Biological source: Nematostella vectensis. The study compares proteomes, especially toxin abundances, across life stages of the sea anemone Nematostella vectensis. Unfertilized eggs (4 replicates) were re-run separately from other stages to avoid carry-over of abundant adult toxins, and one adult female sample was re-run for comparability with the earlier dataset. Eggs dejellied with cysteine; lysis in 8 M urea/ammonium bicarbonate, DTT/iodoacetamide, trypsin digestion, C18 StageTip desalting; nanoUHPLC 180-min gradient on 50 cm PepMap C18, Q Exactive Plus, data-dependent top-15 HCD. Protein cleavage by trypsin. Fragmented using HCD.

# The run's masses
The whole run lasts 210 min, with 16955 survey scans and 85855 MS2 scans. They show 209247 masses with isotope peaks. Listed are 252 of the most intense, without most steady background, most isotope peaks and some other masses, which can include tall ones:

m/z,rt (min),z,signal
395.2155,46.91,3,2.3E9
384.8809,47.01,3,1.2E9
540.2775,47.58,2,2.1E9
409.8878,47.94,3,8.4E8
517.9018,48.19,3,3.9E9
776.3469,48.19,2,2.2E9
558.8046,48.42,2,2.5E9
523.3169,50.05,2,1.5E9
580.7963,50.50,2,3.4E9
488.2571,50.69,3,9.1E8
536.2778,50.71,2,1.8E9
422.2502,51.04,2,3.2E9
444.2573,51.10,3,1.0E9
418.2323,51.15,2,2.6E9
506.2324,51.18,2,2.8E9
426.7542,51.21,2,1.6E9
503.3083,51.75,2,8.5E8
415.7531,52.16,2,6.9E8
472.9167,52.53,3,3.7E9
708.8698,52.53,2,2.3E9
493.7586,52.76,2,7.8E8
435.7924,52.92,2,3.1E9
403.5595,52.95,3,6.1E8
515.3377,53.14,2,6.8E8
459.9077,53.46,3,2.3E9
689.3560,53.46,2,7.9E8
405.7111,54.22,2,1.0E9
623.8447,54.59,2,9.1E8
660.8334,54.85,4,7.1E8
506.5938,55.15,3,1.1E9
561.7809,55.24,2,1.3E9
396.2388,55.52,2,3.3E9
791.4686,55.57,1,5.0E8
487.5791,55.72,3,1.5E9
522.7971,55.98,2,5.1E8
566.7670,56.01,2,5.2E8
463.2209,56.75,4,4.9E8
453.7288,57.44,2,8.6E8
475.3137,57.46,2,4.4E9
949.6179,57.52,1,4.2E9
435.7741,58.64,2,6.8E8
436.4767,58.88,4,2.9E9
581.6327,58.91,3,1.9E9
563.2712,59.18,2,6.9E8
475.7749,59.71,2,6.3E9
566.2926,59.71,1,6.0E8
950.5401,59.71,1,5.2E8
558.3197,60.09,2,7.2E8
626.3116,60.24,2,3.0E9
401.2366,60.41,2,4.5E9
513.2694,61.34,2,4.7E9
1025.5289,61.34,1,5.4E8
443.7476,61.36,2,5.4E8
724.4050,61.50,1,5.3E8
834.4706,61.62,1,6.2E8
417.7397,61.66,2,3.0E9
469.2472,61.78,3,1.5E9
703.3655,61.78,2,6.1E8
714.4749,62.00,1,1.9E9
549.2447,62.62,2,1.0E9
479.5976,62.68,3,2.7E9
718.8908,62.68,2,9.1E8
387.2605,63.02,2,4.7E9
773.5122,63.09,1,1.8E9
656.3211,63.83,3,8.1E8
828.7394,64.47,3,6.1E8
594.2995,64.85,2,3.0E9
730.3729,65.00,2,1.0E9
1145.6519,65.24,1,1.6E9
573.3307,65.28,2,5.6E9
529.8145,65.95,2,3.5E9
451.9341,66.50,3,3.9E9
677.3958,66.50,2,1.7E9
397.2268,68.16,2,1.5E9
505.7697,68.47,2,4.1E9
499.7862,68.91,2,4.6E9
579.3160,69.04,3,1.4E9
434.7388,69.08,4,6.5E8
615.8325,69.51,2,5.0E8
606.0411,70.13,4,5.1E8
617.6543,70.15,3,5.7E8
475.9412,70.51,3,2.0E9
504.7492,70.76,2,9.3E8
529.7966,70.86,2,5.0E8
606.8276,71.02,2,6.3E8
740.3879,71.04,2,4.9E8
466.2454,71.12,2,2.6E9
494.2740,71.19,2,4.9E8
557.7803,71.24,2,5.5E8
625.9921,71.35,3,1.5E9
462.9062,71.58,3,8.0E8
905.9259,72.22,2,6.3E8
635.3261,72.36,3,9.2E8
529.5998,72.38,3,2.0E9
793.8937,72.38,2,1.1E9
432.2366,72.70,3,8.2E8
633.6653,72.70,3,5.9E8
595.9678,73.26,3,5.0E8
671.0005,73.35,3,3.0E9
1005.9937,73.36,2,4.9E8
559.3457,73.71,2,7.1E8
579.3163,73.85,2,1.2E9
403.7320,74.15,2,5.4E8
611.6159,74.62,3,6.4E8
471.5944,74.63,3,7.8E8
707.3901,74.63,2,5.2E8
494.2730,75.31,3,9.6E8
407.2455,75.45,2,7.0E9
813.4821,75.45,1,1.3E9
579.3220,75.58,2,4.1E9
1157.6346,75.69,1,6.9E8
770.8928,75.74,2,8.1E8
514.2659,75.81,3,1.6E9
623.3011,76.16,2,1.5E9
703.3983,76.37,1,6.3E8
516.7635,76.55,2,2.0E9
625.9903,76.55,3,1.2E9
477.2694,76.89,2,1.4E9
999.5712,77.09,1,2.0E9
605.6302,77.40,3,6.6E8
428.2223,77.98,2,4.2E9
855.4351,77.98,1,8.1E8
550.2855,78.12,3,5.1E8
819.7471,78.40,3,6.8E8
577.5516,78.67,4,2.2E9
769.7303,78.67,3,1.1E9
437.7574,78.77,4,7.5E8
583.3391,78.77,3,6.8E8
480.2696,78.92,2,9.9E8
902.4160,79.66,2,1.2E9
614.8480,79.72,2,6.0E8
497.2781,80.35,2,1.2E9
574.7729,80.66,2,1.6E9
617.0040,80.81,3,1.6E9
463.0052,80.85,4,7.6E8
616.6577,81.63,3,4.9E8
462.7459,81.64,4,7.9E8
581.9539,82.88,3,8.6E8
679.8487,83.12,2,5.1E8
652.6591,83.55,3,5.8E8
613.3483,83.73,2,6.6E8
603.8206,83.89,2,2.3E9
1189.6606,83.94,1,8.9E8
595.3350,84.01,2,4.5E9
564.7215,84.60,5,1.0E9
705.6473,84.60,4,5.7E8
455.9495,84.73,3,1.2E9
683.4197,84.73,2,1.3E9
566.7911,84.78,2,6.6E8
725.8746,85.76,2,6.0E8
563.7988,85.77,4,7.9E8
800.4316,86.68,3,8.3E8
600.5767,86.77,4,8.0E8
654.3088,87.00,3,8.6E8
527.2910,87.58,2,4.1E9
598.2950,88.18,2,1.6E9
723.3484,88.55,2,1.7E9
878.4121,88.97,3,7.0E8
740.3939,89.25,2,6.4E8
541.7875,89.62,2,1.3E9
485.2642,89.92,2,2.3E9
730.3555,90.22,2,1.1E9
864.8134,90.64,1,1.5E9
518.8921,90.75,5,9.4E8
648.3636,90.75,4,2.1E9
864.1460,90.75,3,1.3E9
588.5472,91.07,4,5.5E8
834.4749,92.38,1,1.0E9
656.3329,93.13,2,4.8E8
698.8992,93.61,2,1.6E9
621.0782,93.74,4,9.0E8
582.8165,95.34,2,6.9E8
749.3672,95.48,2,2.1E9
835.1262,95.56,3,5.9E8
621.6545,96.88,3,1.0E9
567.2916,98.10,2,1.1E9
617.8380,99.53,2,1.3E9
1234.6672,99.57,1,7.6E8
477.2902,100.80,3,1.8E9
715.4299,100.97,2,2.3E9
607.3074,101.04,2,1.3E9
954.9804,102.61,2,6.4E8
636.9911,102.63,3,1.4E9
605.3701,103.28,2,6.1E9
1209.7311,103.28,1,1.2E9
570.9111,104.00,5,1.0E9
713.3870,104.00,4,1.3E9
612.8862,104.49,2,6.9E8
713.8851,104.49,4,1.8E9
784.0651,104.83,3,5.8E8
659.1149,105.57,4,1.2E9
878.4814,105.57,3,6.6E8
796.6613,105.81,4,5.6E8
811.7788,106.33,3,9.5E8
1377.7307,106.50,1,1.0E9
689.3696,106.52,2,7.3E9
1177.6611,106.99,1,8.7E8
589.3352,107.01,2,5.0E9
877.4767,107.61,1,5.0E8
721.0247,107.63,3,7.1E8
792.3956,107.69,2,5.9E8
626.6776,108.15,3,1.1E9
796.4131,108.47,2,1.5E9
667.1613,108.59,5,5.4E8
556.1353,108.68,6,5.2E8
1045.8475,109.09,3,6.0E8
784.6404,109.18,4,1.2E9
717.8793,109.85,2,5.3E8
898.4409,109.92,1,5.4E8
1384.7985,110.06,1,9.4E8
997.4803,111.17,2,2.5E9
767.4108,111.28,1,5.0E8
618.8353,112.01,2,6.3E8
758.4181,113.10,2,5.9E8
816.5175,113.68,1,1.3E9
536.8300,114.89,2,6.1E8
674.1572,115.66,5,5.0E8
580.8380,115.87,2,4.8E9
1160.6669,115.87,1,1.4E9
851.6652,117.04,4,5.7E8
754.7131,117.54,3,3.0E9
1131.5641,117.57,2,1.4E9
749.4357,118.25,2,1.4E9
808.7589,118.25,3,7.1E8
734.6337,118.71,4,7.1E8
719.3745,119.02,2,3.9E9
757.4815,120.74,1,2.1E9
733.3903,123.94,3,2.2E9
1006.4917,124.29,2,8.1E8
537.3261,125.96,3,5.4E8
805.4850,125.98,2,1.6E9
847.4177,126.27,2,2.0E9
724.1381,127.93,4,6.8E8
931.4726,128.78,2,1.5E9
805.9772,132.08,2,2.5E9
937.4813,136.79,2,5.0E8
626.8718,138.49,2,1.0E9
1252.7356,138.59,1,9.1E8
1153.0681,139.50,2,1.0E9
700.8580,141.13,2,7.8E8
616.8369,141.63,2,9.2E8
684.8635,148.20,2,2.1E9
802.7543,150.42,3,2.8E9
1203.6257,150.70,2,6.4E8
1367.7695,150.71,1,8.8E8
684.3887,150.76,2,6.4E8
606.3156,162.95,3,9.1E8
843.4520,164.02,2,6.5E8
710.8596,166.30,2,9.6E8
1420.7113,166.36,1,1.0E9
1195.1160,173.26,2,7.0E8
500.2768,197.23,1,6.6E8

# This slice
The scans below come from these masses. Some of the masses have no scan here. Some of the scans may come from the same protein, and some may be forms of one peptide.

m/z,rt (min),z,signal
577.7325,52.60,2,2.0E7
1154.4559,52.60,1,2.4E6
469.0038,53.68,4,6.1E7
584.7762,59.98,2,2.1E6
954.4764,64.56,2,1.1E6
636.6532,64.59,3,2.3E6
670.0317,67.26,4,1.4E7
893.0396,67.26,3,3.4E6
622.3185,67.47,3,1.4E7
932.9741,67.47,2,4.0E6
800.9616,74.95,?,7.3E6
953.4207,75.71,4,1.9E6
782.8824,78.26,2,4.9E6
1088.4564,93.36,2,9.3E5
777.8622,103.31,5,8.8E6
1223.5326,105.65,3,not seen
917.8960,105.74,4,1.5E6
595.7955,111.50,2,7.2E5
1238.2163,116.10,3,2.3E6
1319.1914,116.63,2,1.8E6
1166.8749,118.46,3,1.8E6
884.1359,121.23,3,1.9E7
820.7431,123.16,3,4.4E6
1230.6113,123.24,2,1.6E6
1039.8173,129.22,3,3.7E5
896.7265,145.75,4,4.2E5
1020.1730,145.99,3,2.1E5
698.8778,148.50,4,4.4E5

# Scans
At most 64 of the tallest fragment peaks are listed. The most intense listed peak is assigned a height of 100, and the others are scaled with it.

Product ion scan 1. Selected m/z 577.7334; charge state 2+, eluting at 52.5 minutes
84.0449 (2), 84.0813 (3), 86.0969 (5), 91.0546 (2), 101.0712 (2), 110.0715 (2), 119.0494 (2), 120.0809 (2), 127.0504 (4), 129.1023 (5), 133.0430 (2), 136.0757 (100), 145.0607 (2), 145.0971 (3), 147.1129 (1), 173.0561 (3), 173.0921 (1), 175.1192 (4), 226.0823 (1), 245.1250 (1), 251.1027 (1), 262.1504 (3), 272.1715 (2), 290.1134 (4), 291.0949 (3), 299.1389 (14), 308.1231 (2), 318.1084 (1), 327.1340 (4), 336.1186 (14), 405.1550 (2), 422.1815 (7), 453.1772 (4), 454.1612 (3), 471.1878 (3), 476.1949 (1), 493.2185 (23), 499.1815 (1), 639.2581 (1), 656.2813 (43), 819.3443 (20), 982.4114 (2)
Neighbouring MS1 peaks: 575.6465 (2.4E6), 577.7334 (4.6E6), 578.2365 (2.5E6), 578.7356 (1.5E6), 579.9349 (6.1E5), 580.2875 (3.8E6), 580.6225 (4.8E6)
Suggested sequence: GDYYYAC[+57.0215]SR - 99%
Marked peaks:
imm(C(cam)) 133.04
imm(Y) 136.08
a2 145.06
b2 173.06
y1 175.12
y2-NH3 245.13
y2 262.15
YY-CO internal 299.14
a3 308.12
b3-H2O 318.11
YY internal 327.13
b3 336.12
y3-NH3 405.16
y3 422.18
a4 471.19
y4-NH3 476.19
y4 493.22
b4 499.18
y5-NH3 639.26
y5 656.28
y6 819.34
y7 982.41

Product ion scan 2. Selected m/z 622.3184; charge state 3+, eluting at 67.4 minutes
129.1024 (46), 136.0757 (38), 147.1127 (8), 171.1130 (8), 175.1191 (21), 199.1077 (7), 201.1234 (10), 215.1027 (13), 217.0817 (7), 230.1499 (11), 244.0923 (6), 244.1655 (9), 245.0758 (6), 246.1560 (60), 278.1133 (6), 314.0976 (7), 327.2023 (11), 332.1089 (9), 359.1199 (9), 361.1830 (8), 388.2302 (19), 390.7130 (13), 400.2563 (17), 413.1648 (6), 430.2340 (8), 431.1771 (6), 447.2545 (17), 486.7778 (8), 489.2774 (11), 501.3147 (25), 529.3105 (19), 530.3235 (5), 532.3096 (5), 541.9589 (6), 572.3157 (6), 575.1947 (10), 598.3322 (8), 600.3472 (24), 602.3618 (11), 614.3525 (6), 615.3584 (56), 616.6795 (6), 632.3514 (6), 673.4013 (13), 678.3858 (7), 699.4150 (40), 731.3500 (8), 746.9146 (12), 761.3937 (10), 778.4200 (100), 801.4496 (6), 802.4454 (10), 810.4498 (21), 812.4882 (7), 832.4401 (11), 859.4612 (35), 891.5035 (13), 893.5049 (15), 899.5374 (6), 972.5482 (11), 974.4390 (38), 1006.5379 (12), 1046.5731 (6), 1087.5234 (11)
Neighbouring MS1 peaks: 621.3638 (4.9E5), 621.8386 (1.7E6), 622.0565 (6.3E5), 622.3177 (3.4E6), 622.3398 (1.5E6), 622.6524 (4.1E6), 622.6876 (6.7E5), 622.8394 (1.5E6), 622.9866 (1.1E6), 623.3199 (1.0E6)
Suggested sequence: TKAVSEDQDIYNLNVR - 99%
Marked peaks:
imm(Y) 136.08
y1 175.12
b2 230.15
SED-H2O internal 314.10
LNV internal 327.20
SED internal 332.11
DQD internal 359.12
y3 388.23
b4 400.26
VSED internal 431.18
y4 501.31
y5-NH3 598.33
y5 615.36
b7 731.35
y6-NH3 761.39
y6 778.42
y7 891.50
b9 974.44
y8 1006.54
b10 1087.52

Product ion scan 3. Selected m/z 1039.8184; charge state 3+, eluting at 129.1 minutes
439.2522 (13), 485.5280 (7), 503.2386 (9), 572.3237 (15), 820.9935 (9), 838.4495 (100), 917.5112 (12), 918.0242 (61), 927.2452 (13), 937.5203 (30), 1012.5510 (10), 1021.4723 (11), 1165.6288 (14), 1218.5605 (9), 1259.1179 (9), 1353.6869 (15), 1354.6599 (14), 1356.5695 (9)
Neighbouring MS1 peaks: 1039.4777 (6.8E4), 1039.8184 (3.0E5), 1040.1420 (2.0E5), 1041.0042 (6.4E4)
Suggested sequence: unassigned

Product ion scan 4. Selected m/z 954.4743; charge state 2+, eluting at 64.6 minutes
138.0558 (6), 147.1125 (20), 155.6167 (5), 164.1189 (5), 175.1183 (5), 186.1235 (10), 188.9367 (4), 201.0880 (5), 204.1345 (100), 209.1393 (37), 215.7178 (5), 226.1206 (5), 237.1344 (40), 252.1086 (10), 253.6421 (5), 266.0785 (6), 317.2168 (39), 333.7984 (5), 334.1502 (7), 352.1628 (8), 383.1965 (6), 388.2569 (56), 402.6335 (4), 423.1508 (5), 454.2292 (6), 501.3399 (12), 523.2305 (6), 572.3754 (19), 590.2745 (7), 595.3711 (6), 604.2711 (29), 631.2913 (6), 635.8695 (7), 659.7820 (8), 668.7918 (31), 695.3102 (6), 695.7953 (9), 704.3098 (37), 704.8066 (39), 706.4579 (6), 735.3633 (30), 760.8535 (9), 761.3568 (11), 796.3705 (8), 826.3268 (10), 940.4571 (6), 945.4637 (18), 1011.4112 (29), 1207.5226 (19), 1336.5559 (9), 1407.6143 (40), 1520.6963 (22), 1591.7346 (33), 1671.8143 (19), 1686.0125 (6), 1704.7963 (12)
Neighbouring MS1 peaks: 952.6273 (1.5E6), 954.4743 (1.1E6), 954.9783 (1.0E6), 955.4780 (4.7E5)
Suggested sequence: HVN[+0.9840]GNSSEQGPVEAIAIGK - 98%
Marked peaks:
y1 147.11
y2-H2O 186.12
EA internal 201.09
y2 204.13
a2 209.14
b2 237.13
y3 317.22
b3-H2O 334.15
b3 352.16
y4 388.26
y5 501.34
b5 523.23
y6 572.38
b12++ 604.27
b13-H2O++ 659.78
b13++ 668.79
b14-H2O++ 695.31
b14-NH3++ 695.80
b14++ 704.31
b14++ 13C 704.81
b15++ 760.85
b15++ 13C 761.36
b16++ 796.37
b8 826.33
precursor-H2O++ 945.46
b10 1011.41
b12 1207.52
b14 1407.61
b15 1520.70
b16 1591.73
y17 1671.81

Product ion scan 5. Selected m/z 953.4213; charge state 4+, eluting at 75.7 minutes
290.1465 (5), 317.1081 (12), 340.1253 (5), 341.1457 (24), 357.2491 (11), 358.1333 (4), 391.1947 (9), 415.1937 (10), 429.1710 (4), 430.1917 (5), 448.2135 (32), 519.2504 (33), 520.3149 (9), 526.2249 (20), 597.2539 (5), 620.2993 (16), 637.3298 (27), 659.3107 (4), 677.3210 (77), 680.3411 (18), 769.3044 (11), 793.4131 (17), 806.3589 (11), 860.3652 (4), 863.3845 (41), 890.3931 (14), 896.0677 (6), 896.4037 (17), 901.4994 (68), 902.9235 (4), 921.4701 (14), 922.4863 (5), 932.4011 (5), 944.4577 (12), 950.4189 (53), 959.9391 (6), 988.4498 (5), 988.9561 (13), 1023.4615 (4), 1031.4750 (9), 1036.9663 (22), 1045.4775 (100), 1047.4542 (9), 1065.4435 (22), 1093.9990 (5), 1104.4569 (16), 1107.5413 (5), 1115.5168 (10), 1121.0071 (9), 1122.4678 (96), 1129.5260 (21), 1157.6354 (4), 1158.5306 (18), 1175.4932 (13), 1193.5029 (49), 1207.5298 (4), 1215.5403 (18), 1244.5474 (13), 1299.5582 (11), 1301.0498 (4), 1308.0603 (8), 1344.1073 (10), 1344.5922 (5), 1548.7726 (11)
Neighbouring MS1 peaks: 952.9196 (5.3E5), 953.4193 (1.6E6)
Suggested sequence: SNDLLHIQWTGSNSHNNGNPAGDGQAGDSGEGTAGTDR with an M+3 precursor - 98%
Marked peaks:
y2 290.15
b3 317.11
PAGD internal 341.15
GDGQ internal 358.13
y3 391.19
b4 430.19
y4 448.21
y5 519.25
PAGDGQ internal 526.22
y13++ 597.25
y6 620.30
b18+++ 659.31
y7 677.32
b6 680.34
b7 793.41
y8 806.36
y9 863.38
b26+++ 896.07
b26+++ 13C 896.40
b16++ 902.92
b8 921.47
y10-H2O 932.40
y10 950.42
b17++ 959.94
b18++ 988.45
b18++ 13C 988.96
b19-NH3++ 1036.97
b19++ 1045.48
y11 1065.44
b20++ 1094.00
y12-H2O 1104.46
b9 1107.54
b21-NH3++ 1121.01
y12 1122.47
b21++ 1129.53
y13-H2O 1175.49
y13 1193.50
b23++ 1215.54
b25-NH3++ 1299.56

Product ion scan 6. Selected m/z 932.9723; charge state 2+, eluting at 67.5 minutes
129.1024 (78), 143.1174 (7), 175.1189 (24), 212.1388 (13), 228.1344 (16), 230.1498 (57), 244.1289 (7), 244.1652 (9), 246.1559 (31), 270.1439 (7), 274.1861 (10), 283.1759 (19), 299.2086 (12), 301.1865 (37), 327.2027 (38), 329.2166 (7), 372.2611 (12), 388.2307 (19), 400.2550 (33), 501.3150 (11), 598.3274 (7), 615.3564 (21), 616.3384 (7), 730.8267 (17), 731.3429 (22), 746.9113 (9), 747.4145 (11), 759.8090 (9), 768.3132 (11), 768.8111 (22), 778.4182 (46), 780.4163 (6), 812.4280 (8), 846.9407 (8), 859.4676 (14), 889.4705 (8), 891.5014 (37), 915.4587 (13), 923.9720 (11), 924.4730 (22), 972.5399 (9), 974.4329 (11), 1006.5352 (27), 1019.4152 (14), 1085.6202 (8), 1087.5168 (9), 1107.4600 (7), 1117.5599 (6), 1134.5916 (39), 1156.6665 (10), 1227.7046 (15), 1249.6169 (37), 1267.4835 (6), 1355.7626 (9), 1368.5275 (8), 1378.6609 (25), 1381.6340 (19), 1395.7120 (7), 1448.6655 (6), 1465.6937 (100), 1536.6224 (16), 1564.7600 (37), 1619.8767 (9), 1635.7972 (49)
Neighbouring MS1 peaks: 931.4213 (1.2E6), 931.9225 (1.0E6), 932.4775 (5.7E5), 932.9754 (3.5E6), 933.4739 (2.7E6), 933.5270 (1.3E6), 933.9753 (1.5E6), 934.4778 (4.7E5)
The same neutral mass as scan 2, in a different charge state and at about the same time. The peaks in common include that scan's b10, y1, y3, y4, y5, y6, y7 and y8.
Suggested sequence: TKAVSEDQDIYNLNVR - 99%
Marked peaks:
y1 175.12
b2-H2O 212.14
NL internal 228.13
b2 230.15
y2 274.19
b3-H2O 283.18
KAV internal 299.21
b3 301.19
LNV internal 327.20
a4 372.26
y3 388.23
b4 400.26
y4 501.32
y5 615.36
y6 778.42
y7 891.50
precursor-H2O++ 923.97
precursor-H2O++ 13C 924.47
b9 974.43
y8 1006.54
b10 1087.52
y9-NH3 1117.56
y9 1134.59
y10 1249.62
y11 1378.66
y12-NH3 1448.67
y12 1465.69
y13 1564.76
y14 1635.80

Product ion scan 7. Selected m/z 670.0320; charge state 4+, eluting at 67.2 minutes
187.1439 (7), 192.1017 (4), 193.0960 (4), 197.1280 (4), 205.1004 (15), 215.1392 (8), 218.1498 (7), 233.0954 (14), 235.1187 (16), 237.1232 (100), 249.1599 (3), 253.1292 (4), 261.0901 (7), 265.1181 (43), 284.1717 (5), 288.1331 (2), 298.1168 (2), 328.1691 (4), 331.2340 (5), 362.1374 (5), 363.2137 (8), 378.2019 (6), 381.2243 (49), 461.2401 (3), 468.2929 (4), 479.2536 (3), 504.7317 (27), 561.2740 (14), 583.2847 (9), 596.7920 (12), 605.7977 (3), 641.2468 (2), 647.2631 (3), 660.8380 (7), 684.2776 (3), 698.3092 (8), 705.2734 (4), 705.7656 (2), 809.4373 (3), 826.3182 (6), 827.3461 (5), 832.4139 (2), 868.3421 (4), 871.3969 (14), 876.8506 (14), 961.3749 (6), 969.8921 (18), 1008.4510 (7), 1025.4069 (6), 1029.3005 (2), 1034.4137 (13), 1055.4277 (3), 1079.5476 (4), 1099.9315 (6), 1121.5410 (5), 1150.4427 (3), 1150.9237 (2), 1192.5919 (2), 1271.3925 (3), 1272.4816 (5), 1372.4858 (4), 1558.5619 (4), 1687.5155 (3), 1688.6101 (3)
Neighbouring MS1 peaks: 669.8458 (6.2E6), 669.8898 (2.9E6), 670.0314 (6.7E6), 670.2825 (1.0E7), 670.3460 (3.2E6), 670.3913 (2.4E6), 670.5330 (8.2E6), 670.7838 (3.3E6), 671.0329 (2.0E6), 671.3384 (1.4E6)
Suggested sequence: TYLTMEWTNQHGC[+57.0215]GGNEDSDPHK - 99%
Marked peaks:
LT-CO internal 187.14
LT-H2O internal 197.13
TM-CO internal 205.10
LT internal 215.14
TM internal 233.10
PH internal 235.12
a2 237.12
ME internal 261.09
b2 265.12
y2 284.17
WT internal 288.13
TME internal 362.14
y3-H2O 363.21
b3 378.20
y3 381.22
b4-H2O 461.24
b4 479.25
y5 583.28
y6 698.31
y13++ 705.27
y7 827.35
y16-NH3++ 868.34
y16++ 876.85
y17-NH3++ 961.37
y17++ 969.89
b8-H2O 1008.45
y18-H2O++ 1025.41
y18++ 1034.41
y10 1055.43
y19++ 1099.93
y12 1272.48

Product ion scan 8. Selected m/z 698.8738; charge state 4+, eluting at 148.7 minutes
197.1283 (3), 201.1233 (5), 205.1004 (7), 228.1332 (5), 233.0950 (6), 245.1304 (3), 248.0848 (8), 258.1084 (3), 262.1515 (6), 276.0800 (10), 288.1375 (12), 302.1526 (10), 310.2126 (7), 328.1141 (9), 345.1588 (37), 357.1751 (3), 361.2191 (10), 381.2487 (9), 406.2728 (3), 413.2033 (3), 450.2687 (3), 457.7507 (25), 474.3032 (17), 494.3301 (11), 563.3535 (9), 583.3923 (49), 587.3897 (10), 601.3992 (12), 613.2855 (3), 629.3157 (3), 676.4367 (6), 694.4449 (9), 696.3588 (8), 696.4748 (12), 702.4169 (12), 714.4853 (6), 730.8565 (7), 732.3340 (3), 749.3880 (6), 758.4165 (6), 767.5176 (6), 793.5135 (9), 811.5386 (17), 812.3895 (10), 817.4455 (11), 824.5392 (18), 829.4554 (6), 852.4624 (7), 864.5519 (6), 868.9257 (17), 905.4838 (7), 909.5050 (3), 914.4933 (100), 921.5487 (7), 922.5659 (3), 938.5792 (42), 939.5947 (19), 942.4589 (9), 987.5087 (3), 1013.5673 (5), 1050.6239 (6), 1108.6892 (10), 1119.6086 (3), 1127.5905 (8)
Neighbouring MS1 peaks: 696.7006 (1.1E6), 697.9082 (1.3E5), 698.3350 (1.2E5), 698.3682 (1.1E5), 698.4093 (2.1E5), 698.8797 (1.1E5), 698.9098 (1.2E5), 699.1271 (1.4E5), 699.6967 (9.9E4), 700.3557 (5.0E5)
Suggested sequence: APVLISLVAGEAADN[+0.9840]LENVPDDIIVSR with an M+1 precursor - 65%; alternatively APVLISLVAGEAADNLEN[+0.9840]VPDDIIVSR with an M+1 precursor - 20%; alternatively APVLISLVAGEAADNLENVPDDIIVSR with an M+2 precursor - 5%
Marked peaks for the leading candidate:
VAG internal 228.13
AGE internal 258.11
y2 262.15
PVL internal 310.21
PDD internal 328.11
LEN internal 357.18
y3 361.22
b4 381.25
y8++ 457.75
y4 474.30
b5 494.33
b6-H2O 563.35
y5 587.39
b7-H2O 676.44
b7 694.44
y6 702.42
b8 793.51
y7 817.45
b9 864.55
y8 914.49
y9 1013.57
b11 1050.62
y10 1127.59

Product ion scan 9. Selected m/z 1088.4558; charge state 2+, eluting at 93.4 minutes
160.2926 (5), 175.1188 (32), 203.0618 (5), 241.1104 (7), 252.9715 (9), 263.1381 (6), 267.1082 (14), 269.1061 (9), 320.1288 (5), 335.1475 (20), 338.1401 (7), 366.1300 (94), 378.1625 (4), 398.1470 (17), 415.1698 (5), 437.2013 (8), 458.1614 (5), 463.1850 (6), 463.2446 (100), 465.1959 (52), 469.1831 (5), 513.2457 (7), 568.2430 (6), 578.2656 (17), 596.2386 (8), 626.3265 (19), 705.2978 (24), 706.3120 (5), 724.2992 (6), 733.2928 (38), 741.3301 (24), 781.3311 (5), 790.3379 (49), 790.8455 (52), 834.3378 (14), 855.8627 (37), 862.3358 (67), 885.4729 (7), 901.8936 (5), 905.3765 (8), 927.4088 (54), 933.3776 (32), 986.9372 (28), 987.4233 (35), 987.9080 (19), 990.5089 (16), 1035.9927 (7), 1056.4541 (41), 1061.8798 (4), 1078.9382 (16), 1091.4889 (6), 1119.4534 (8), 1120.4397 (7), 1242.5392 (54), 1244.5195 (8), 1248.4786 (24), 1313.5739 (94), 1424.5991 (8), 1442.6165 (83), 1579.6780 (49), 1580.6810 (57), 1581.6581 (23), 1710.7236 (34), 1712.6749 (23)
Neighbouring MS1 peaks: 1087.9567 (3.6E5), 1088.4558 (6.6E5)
Suggested sequence: SDYVMHEAWEWYDKC[+57.0215]R with an M+1 precursor - 99%
Marked peaks:
y1 175.12
MH-CO internal 241.11
YV internal 263.14
HE internal 267.11
MH internal 269.11
y2 335.15
a3 338.14
b3 366.13
MHE internal 398.15
a4 437.20
y3 463.24
b4 465.20
MHEA internal 469.18
a5 568.24
y4 578.27
b5 596.24
a6 705.30
y5-NH3 724.30
b6 733.29
y5 741.33
y11-H2O++ 781.33
y11++ 790.34
y11++ 13C 790.85
y12++ 855.86
b7 862.34
a8 905.38
y6 927.41
b8 933.38
y14++ 986.94
y7 1056.45
precursor-H2O++ 1078.94
b9 1119.45
y8 1242.54
b10 1248.48
y9 1313.57
y10-H2O 1424.60
y10 1442.62
y11 1579.68
y11 13C 1580.68
y12 1710.72
b13 1712.67

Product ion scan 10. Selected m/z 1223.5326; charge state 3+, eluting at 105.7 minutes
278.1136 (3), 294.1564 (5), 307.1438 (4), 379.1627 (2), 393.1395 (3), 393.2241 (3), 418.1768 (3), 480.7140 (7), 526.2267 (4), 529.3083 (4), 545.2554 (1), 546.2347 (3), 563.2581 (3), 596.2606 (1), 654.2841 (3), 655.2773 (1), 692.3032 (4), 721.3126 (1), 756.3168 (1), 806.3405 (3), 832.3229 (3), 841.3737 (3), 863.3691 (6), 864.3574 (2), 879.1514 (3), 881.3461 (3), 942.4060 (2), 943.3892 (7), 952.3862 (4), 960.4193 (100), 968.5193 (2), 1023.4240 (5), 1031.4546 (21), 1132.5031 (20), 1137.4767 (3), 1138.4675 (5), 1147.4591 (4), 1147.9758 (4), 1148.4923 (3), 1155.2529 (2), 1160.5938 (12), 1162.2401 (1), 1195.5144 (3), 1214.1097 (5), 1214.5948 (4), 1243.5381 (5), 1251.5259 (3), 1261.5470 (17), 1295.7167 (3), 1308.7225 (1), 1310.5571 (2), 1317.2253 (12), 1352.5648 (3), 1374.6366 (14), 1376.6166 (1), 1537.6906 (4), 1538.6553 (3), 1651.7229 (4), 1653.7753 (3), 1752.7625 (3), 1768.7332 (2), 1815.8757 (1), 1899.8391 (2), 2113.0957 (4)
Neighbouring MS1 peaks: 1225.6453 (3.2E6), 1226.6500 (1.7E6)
Suggested sequence: YNDAKEC[+57.0215]AANGGTWTEFTNYLETAPGNEQQC[+57.0215]K with an M+1 precursor - 99%
Marked peaks:
b2 278.11
y2 307.14
TNY internal 379.16
b3 393.14
y3-NH3 418.18
y8++ 480.71
FTNY internal 526.23
y4-NH3 546.23
y4 563.26
PGNEQQ internal 654.28
y5 692.30
b6 721.31
y6 806.34
y7 863.37
b7 881.35
y8-H2O 942.41
y8-NH3 943.39
b8 952.39
y8 960.42
b9 1023.42
y9 1031.45
y10 1132.50
b10 1137.48
b20-H2O++ 1138.47
b20++ 1147.46
b21-NH3++ 1195.51
y11-H2O 1243.54
b12 1251.53
y11 1261.55
b23-NH3++ 1310.56
b13 1352.56
y12 1374.64
y13 1537.69
b14 1538.66
y14 1651.72
y15 1752.76
b16 1768.73
y16 1899.84

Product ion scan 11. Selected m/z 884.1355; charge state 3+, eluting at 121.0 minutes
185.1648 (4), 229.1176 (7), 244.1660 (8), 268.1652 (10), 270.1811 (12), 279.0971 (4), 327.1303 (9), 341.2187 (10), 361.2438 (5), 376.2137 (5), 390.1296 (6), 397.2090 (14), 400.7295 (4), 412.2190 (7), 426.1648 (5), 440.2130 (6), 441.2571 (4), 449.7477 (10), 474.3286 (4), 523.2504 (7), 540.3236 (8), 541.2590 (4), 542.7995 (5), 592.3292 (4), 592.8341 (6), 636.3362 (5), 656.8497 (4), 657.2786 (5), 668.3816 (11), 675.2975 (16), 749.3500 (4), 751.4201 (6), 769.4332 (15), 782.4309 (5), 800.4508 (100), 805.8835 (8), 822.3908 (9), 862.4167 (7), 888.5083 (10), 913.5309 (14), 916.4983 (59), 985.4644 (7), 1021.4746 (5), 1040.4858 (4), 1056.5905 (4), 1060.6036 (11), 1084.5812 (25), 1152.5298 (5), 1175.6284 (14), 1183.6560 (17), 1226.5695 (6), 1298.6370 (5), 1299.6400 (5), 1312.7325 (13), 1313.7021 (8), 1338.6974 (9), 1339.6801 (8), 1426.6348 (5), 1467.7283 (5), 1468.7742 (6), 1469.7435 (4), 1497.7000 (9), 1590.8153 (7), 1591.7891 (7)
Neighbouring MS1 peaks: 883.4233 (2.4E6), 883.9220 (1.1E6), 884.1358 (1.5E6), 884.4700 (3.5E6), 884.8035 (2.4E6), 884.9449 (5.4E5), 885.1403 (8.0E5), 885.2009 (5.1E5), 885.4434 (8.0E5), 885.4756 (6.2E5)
Suggested sequence: no peptide assigned

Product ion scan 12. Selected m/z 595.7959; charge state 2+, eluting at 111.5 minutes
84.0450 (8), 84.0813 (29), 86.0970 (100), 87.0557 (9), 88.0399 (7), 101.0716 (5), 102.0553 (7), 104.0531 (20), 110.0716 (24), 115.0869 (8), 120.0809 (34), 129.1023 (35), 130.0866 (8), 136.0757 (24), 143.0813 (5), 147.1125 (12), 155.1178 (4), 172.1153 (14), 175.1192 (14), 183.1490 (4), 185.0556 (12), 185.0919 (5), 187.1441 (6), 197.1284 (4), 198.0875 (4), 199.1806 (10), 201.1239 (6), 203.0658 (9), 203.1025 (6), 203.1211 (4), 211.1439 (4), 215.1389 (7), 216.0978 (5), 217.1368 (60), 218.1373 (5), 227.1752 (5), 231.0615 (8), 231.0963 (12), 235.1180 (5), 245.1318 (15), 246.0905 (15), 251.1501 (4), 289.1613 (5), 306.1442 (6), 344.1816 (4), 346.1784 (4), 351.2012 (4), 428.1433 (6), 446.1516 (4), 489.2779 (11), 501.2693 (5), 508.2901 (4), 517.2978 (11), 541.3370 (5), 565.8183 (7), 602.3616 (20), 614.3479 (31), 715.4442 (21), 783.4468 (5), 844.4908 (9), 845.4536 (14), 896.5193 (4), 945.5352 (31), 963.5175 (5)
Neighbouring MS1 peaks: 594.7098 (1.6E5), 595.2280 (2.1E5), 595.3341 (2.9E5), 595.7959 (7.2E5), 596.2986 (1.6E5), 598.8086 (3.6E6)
Suggested sequence: no confident match

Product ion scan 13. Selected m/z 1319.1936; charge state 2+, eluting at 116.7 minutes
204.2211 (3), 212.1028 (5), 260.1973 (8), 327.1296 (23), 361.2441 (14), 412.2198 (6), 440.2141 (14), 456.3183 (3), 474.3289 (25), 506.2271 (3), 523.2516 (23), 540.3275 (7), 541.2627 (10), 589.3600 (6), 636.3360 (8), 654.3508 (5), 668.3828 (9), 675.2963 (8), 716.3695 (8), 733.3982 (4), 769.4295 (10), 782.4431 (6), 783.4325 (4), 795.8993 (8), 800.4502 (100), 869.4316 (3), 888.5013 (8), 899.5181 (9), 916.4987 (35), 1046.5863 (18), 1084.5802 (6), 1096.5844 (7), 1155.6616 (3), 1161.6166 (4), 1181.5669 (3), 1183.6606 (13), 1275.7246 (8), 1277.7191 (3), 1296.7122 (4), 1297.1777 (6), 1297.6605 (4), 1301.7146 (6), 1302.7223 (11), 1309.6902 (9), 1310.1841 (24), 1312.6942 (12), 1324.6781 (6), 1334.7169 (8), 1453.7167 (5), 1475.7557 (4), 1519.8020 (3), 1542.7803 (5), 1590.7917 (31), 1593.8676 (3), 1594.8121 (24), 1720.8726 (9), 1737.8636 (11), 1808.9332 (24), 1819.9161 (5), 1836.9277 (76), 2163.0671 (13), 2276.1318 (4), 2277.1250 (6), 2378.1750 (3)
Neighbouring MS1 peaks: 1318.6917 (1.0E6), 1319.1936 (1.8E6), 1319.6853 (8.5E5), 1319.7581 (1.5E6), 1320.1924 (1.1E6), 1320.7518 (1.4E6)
Suggested sequence: RGNIVQTFPAVEYDFVPNDLTIK with an M+1 precursor - 99%
Marked peaks:
PN internal 212.10
y2 260.20
PND internal 327.13
y3 361.24
PNDL internal 440.21
y4-H2O 456.32
y4 474.33
b5 540.33
PNDLT internal 541.26
y5 589.36
b6 668.38
PAVEYD internal 675.30
b7 769.43
y7-H2O 782.44
y7-NH3 783.43
b14++ 795.90
y7 800.45
b15++ 869.43
a8 888.50
y8 899.52
b8 916.50
y9 1046.59
b10 1084.58
a11 1155.66
y10 1161.62
b11 1183.66
precursor-H2O++ 1309.69
precursor-NH3++ 1310.18
b12 1312.69
y11 1324.68
y12 1453.72
b13 1475.76
b14 1590.79
y15 1720.87
b15 1737.86
a16 1808.93
b16-NH3 1819.92
b16 1836.93
b19 2163.07
b20 2276.13
b20 13C 2277.13

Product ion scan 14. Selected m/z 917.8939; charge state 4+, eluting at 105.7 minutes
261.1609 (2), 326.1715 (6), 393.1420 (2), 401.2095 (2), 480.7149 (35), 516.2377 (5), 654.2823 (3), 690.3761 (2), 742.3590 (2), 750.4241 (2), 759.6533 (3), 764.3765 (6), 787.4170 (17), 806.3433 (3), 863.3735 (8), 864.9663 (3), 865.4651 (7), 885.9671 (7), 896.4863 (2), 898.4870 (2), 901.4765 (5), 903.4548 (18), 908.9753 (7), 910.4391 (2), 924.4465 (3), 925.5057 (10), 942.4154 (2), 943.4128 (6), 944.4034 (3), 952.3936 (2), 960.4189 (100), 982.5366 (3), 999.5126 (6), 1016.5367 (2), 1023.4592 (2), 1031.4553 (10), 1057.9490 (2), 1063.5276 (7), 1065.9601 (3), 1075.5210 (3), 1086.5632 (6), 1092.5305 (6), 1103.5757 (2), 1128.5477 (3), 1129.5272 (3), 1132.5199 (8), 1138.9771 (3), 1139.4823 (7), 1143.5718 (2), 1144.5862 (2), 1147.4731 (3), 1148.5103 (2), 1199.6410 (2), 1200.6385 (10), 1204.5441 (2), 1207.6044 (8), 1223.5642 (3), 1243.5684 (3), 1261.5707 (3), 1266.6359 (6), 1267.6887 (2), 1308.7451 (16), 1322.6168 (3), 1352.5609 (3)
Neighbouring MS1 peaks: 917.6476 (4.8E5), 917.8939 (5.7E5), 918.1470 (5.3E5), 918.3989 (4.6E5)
Suggested sequence: YNDAKEC[+57.0215]AANGGTWTEFTN[+0.9840]YLETAPGNEQQC[+57.0215]K - 45%; alternatively YNDAKEC[+57.0215]AANGGTWTEFTNYLETAPGNEQQC[+57.0215]K with an M+1 precursor - 30%; alternatively YNDAKEC[+57.0215]AAN[+0.9840]GGTWTEFTNYLETAPGNEQQC[+57.0215]K - 10%
Marked peaks for the leading candidate:
b3 393.14
y8++ 480.71
y9++ 516.24
PGNEQQ internal 654.28
y6 806.34
y7 863.37
y8-H2O 942.42
b8 952.39
y8 960.42
y9 1031.46
y18++ 1065.96
y10 1132.52
b20-H2O++ 1138.98
b20-H2O++ 13C 1139.48
y11 1261.57
b13 1352.56

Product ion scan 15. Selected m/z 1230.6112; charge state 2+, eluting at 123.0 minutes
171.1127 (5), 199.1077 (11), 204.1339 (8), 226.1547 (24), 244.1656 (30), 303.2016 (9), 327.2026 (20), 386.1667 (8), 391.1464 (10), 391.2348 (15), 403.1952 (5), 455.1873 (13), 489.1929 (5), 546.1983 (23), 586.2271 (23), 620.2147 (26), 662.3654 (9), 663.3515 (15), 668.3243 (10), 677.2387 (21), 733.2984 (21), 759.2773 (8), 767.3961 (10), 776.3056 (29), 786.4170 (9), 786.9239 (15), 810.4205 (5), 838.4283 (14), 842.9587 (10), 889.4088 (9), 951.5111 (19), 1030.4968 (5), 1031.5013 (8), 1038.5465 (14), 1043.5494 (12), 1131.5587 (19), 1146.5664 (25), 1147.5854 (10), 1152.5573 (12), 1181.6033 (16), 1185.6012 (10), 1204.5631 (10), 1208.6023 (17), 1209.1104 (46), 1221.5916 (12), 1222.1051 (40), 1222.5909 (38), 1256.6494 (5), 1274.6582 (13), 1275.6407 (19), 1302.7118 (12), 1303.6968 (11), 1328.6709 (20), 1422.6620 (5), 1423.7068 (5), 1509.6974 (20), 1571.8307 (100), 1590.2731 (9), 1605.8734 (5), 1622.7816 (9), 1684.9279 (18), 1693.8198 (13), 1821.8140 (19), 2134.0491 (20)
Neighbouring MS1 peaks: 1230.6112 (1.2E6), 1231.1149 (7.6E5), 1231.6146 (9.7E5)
Suggested sequence: TPKPEDVAISFASSGYFSC[+57.0215]LVGK - 99%
Marked peaks:
a2 171.11
b2 199.11
y2 204.13
y3 303.20
b3 327.20
y6 663.35
b6 668.32
b7 767.40
y7 810.42
b8 838.43
b9 951.51
y9 1030.50
b10 1038.55
y21++ 1131.56
b11 1185.60
y11 1204.56
precursor-H2O++ 1221.59
precursor-NH3++ 1222.11
b12 1256.65
y13 1422.66
y14 1509.70
y15 1622.78
y16 1693.82

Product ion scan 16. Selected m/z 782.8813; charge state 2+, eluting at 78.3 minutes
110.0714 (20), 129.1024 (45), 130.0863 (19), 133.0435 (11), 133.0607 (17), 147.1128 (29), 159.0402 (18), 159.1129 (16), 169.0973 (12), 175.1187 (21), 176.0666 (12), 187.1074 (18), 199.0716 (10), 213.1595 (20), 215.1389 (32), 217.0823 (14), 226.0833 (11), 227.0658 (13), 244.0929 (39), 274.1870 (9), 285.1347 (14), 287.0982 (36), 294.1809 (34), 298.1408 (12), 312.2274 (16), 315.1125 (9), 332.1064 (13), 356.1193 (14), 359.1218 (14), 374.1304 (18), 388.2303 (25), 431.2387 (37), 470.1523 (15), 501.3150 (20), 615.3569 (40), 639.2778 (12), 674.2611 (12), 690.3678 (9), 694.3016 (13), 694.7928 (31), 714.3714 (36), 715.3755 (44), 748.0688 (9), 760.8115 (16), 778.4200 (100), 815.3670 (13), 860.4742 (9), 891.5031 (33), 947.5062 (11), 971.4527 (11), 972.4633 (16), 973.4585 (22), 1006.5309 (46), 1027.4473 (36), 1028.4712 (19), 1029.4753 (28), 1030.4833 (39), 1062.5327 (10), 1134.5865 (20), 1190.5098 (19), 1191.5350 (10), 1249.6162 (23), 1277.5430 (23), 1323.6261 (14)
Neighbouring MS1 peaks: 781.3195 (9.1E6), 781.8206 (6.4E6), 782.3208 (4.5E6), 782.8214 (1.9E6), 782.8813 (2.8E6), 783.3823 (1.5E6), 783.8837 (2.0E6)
Against scan 6, this peptide measures about 300.18 Da lighter. The peaks in common include scan 6's y3, y4, y5, y6, y7, y8, y9 and y10. Shifted by that mass: scan 6's b9 to 674.26 (b6 here).
Suggested sequence: VSEDQDIYNLNVR - 99%
Marked peaks:
a2 159.11
b2-H2O 169.10
y1 175.12
b2 187.11
y2 274.19
b3-H2O 298.14
SED internal 332.11
DQD internal 359.12
y3 388.23
y4 501.32
y5 615.36
b6 674.26
y6 778.42
y7 891.50
y8 1006.53
y9 1134.59
y10 1249.62

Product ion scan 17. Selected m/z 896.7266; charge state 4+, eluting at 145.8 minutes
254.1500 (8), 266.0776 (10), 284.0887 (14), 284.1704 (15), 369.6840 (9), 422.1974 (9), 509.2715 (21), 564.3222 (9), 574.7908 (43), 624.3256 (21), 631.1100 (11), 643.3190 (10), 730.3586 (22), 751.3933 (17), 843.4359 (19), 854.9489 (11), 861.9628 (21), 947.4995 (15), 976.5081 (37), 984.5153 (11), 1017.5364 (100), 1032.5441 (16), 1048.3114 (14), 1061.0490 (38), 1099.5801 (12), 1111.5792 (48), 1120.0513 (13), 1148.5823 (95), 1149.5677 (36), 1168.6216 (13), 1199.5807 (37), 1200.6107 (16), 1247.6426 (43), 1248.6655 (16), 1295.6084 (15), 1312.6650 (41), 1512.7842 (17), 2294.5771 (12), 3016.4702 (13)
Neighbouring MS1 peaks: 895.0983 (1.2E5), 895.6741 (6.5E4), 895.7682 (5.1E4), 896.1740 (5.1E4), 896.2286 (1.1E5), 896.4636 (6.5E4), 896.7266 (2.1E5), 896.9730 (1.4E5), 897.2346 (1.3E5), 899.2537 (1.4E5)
Suggested sequence: KGQYIADLGAMVLTGLGGNPLTVLNNQISMEVHK with an M+2 precursor - 90%
Marked peaks:
y2 284.17
b10++ 509.27
b11++ 574.79
b12++ 624.33
y5 643.32
y6 730.36
b15-NH3++ 751.39
y7 843.44
y15++ 861.96
y17++ 947.50
b10 1017.54
y19++ 1032.54
y20++ 1061.05
y21++ 1111.58
b11 1148.58
y10 1199.58
b12 1247.64
y11 1312.67
y13 1512.78

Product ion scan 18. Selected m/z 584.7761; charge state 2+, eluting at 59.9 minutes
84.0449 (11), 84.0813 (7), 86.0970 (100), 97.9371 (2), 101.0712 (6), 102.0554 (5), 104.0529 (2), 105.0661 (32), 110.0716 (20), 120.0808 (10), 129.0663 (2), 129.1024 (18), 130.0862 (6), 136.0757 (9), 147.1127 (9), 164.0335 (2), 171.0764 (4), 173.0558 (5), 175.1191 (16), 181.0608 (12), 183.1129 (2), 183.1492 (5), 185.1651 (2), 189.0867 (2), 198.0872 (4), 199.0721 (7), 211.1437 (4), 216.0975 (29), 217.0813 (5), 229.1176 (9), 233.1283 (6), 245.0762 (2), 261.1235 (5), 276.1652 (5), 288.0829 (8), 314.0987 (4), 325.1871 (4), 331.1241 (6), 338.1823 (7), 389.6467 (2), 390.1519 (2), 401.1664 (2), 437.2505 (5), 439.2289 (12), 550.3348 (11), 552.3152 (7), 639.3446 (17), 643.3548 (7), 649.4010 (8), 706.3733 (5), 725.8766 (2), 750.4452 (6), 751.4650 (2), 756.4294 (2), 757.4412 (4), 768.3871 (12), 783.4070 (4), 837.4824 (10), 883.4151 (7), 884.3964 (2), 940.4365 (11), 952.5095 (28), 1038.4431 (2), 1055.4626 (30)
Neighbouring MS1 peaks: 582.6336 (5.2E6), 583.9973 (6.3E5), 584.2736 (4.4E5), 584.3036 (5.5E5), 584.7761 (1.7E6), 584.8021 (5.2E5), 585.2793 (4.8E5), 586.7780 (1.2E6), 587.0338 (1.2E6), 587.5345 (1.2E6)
Suggested sequence: LN[+0.9840]GDESIYTR - 99%
Marked peaks:
imm(E-H2O) 84.04
imm(L/I) 86.10
imm(E) 102.06
imm(Y) 136.08
N[+0.9840]G internal 173.06
y1 175.12
ES-CO internal 189.09
ES-H2O internal 199.07
ES internal 217.08
b2 229.12
DE internal 245.08
y2 276.17
N[+0.9840]GD internal 288.08
b4 401.17
y3 439.23
y4 552.32
y5 639.34
y6 768.39
y7 883.42
y8 940.44
y9-NH3 1038.44
y9 1055.46

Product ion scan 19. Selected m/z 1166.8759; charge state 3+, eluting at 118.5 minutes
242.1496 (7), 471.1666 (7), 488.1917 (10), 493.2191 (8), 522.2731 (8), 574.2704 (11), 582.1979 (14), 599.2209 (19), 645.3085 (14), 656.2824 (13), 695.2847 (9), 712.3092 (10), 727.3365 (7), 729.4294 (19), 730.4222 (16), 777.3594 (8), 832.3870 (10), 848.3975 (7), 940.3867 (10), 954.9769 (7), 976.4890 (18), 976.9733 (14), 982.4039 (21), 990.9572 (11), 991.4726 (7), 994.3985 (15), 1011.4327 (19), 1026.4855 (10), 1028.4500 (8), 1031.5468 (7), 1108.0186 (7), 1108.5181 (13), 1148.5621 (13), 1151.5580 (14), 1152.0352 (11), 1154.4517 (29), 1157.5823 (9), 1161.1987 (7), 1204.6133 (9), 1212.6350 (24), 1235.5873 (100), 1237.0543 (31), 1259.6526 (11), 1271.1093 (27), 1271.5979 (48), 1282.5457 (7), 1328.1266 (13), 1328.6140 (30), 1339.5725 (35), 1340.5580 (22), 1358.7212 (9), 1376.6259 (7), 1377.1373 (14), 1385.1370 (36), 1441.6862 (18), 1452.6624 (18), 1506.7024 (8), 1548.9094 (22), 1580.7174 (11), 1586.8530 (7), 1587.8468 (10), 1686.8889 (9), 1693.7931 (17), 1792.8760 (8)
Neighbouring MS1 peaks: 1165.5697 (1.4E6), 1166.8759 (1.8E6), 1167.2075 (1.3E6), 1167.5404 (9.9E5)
Suggested sequence: GAMNNQLNNAPASYAGMVLQLGKGDYYYAC[+57.0215]SR with an M+1 precursor - 99%
Marked peaks:
QL internal 242.15
b5-NH3 471.17
b5 488.19
y4 493.22
b6-NH3 599.22
y5 656.28
b7-NH3 712.31
b9-NH3 940.39
y7 982.40
y17++ 990.96
b10-NH3 1011.43
y18++ 1026.49
b10 1028.45
y19++ 1108.02
y19++ 13C 1108.52
y20++ 1151.56
y9 1154.45
y22++ 1235.59
y23++ 1271.11
y10 1282.55
y24++ 1328.13
y11 1339.57
y25-NH3++ 1376.63
y25-NH3++ 13C 1377.14
y25++ 1385.14
y26++ 1441.69
y12 1452.66
y13 1580.72
y14 1693.79
y15 1792.88

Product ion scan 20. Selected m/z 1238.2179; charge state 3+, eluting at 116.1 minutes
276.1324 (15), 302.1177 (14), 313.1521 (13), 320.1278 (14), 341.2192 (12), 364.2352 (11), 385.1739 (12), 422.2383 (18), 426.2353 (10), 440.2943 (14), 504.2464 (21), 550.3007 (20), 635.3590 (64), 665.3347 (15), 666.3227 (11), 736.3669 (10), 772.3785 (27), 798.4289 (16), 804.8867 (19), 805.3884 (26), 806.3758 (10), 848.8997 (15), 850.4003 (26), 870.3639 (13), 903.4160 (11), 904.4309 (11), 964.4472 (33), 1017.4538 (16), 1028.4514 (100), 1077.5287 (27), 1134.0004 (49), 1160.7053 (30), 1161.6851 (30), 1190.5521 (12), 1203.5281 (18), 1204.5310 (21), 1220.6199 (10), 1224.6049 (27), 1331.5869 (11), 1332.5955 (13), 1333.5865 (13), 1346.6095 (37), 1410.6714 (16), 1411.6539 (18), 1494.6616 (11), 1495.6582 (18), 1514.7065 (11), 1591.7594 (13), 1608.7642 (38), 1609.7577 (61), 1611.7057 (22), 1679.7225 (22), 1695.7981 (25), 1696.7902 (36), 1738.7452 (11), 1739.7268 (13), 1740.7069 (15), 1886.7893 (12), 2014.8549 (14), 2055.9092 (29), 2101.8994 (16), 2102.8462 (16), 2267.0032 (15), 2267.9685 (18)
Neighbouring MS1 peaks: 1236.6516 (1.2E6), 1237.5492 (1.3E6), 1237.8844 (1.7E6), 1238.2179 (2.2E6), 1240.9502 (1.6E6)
Suggested sequence: SMTMSFFTSPSQLPNPPAADDETVFHEENPEMK with an M+1 precursor - 60%
Marked peaks:
b3-H2O 302.12
PSQ internal 313.15
b3 320.13
LPNP internal 422.24
PSQL internal 426.24
y4 504.25
y18++ 1028.45
y20++ 1134.00
y21++ 1190.55
y24++ 1346.61
y30++ 1696.79
y31-NH3++ 1738.75
y18 2055.91
y20 2267.00

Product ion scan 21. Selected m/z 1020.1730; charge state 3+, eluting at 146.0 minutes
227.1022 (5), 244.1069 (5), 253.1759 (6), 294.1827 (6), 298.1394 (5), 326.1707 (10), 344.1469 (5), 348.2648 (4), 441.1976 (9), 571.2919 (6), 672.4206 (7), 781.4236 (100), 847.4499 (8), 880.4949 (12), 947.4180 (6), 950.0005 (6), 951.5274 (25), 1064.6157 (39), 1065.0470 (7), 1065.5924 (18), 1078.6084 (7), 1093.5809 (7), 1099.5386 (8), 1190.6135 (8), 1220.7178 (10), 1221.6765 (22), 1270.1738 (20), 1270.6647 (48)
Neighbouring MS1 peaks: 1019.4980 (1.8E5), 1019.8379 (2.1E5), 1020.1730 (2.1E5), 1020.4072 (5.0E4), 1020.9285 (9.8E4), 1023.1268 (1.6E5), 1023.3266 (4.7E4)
Suggested sequence: IDDPLDSC[+57.0215]PVHMGGGVWGVLAVPLFNYK with an M+2 precursor - 90%
Marked peaks:
WG internal 244.11
DPL internal 326.17
b3 344.15
b4 441.20
y4 571.29
y6 781.42
y7 880.49
b18++ 947.42
y8 951.53
y9 1064.62
y11 1220.72

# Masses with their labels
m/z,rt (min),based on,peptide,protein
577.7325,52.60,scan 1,GDYYYAC[+57.0215]SR,Protein DD3-3 (A7SGR6)
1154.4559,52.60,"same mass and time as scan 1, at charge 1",GDYYYAC[+57.0215]SR,Protein DD3-3 (A7SGR6)
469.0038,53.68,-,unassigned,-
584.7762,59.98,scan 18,LN[+0.9840]GDESIYTR,Protein DD3-3 (A7SGR6)
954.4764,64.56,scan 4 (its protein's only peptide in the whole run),HVN[+0.9840]GNSSEQGPVEAIAIGK,Ammonium transporter (A7RH04) (rests on one peptide)
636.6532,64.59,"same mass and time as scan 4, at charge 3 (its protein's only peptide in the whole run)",HVN[+0.9840]GNSSEQGPVEAIAIGK,Ammonium transporter (A7RH04) (rests on one peptide)
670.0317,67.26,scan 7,TYLTMEWTNQHGC[+57.0215]GGNEDSDPHK,Protein DD3-3 (A7SGR6)
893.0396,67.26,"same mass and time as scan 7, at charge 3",TYLTMEWTNQHGC[+57.0215]GGNEDSDPHK,Protein DD3-3 (A7SGR6)
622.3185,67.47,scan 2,TKAVSEDQDIYNLNVR,Protein DD3-3 (A7SGR6)
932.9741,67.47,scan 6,TKAVSEDQDIYNLNVR,Protein DD3-3 (A7SGR6)
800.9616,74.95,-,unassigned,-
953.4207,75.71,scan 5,SNDLLHIQWTGSNSHNNGNPAGDGQAGDSGEGTAGTDR with an M+3 precursor,Protein DD3-3 (A7SGR6)
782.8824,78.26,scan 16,VSEDQDIYNLNVR,Protein DD3-3 (A7SGR6)
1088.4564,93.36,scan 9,SDYVMHEAWEWYDKC[+57.0215]R with an M+1 precursor,Protein DD3-3 (A7SGR6)
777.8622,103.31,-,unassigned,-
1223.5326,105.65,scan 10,YNDAKEC[+57.0215]AANGGTWTEFTNYLETAPGNEQQC[+57.0215]K with an M+1 precursor,Protein DD3-3 (A7SGR6)
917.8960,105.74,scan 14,YNDAKEC[+57.0215]AANGGTWTEFTN[+0.9840]YLETAPGNEQQC[+57.0215]K (uncertain),Protein DD3-3 (A7SGR6)
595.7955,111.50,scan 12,unassigned,-
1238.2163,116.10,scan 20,SMTMSFFTSPSQLPNPPAADDETVFHEENPEMK with an M+1 precursor (uncertain),"Heme-binding protein 1 (A7SAG2), if the peptide is right"
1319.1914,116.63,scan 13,RGNIVQTFPAVEYDFVPNDLTIK with an M+1 precursor,Protein DD3-3 (A7SGR6)
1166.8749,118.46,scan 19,GAMNNQLNNAPASYAGMVLQLGKGDYYYAC[+57.0215]SR with an M+1 precursor,Protein DD3-3 (A7SGR6)
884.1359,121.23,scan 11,unassigned,-
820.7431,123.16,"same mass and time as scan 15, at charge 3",TPKPEDVAISFASSGYFSC[+57.0215]LVGK,Protein DD3-3 (A7SGR6)
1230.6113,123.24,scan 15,TPKPEDVAISFASSGYFSC[+57.0215]LVGK,Protein DD3-3 (A7SGR6)
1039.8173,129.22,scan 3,unassigned,-
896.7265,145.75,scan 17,KGQYIADLGAMVLTGLGGNPLTVLNNQISMEVHK with an M+2 precursor,SWIRM domain-containing protein (A7S5A0)
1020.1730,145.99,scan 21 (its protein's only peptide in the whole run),IDDPLDSC[+57.0215]PVHMGGGVWGVLAVPLFNYK with an M+2 precursor,Ammonium transporter (A7RH04) (rests on one peptide)
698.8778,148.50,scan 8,APVLISLVAGEAADN[+0.9840]LENVPDDIIVSR with an M+1 precursor (uncertain),SWIRM domain-containing protein (A7S5A0)

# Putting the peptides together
- Scans 1, 2, 5, 6, 7, 9, 10, 13, 14, 15, 16, 18 and 19: 11 peptides of Protein DD3-3 (NEMVEDRAFT_v1g237252, A7SGR6). These scans cover residues 87-109, 167-182, 197-206, 277-308, 448-463, 466-526, 563-585 and 600-631 of its 647 residues.
- Scans 4 and 21: 2 peptides of Ammonium transporter (NEMVEDRAFT_v1g158535, A7RH04). These scans cover residues 340-367 and 461-479 of its 500 residues.
- Scans 8 and 17: 2 peptides of SWIRM domain-containing protein (NEMVEDRAFT_v1g105193, A7S5A0). These scans cover residues 206-239 and 589-615 of its 741 residues.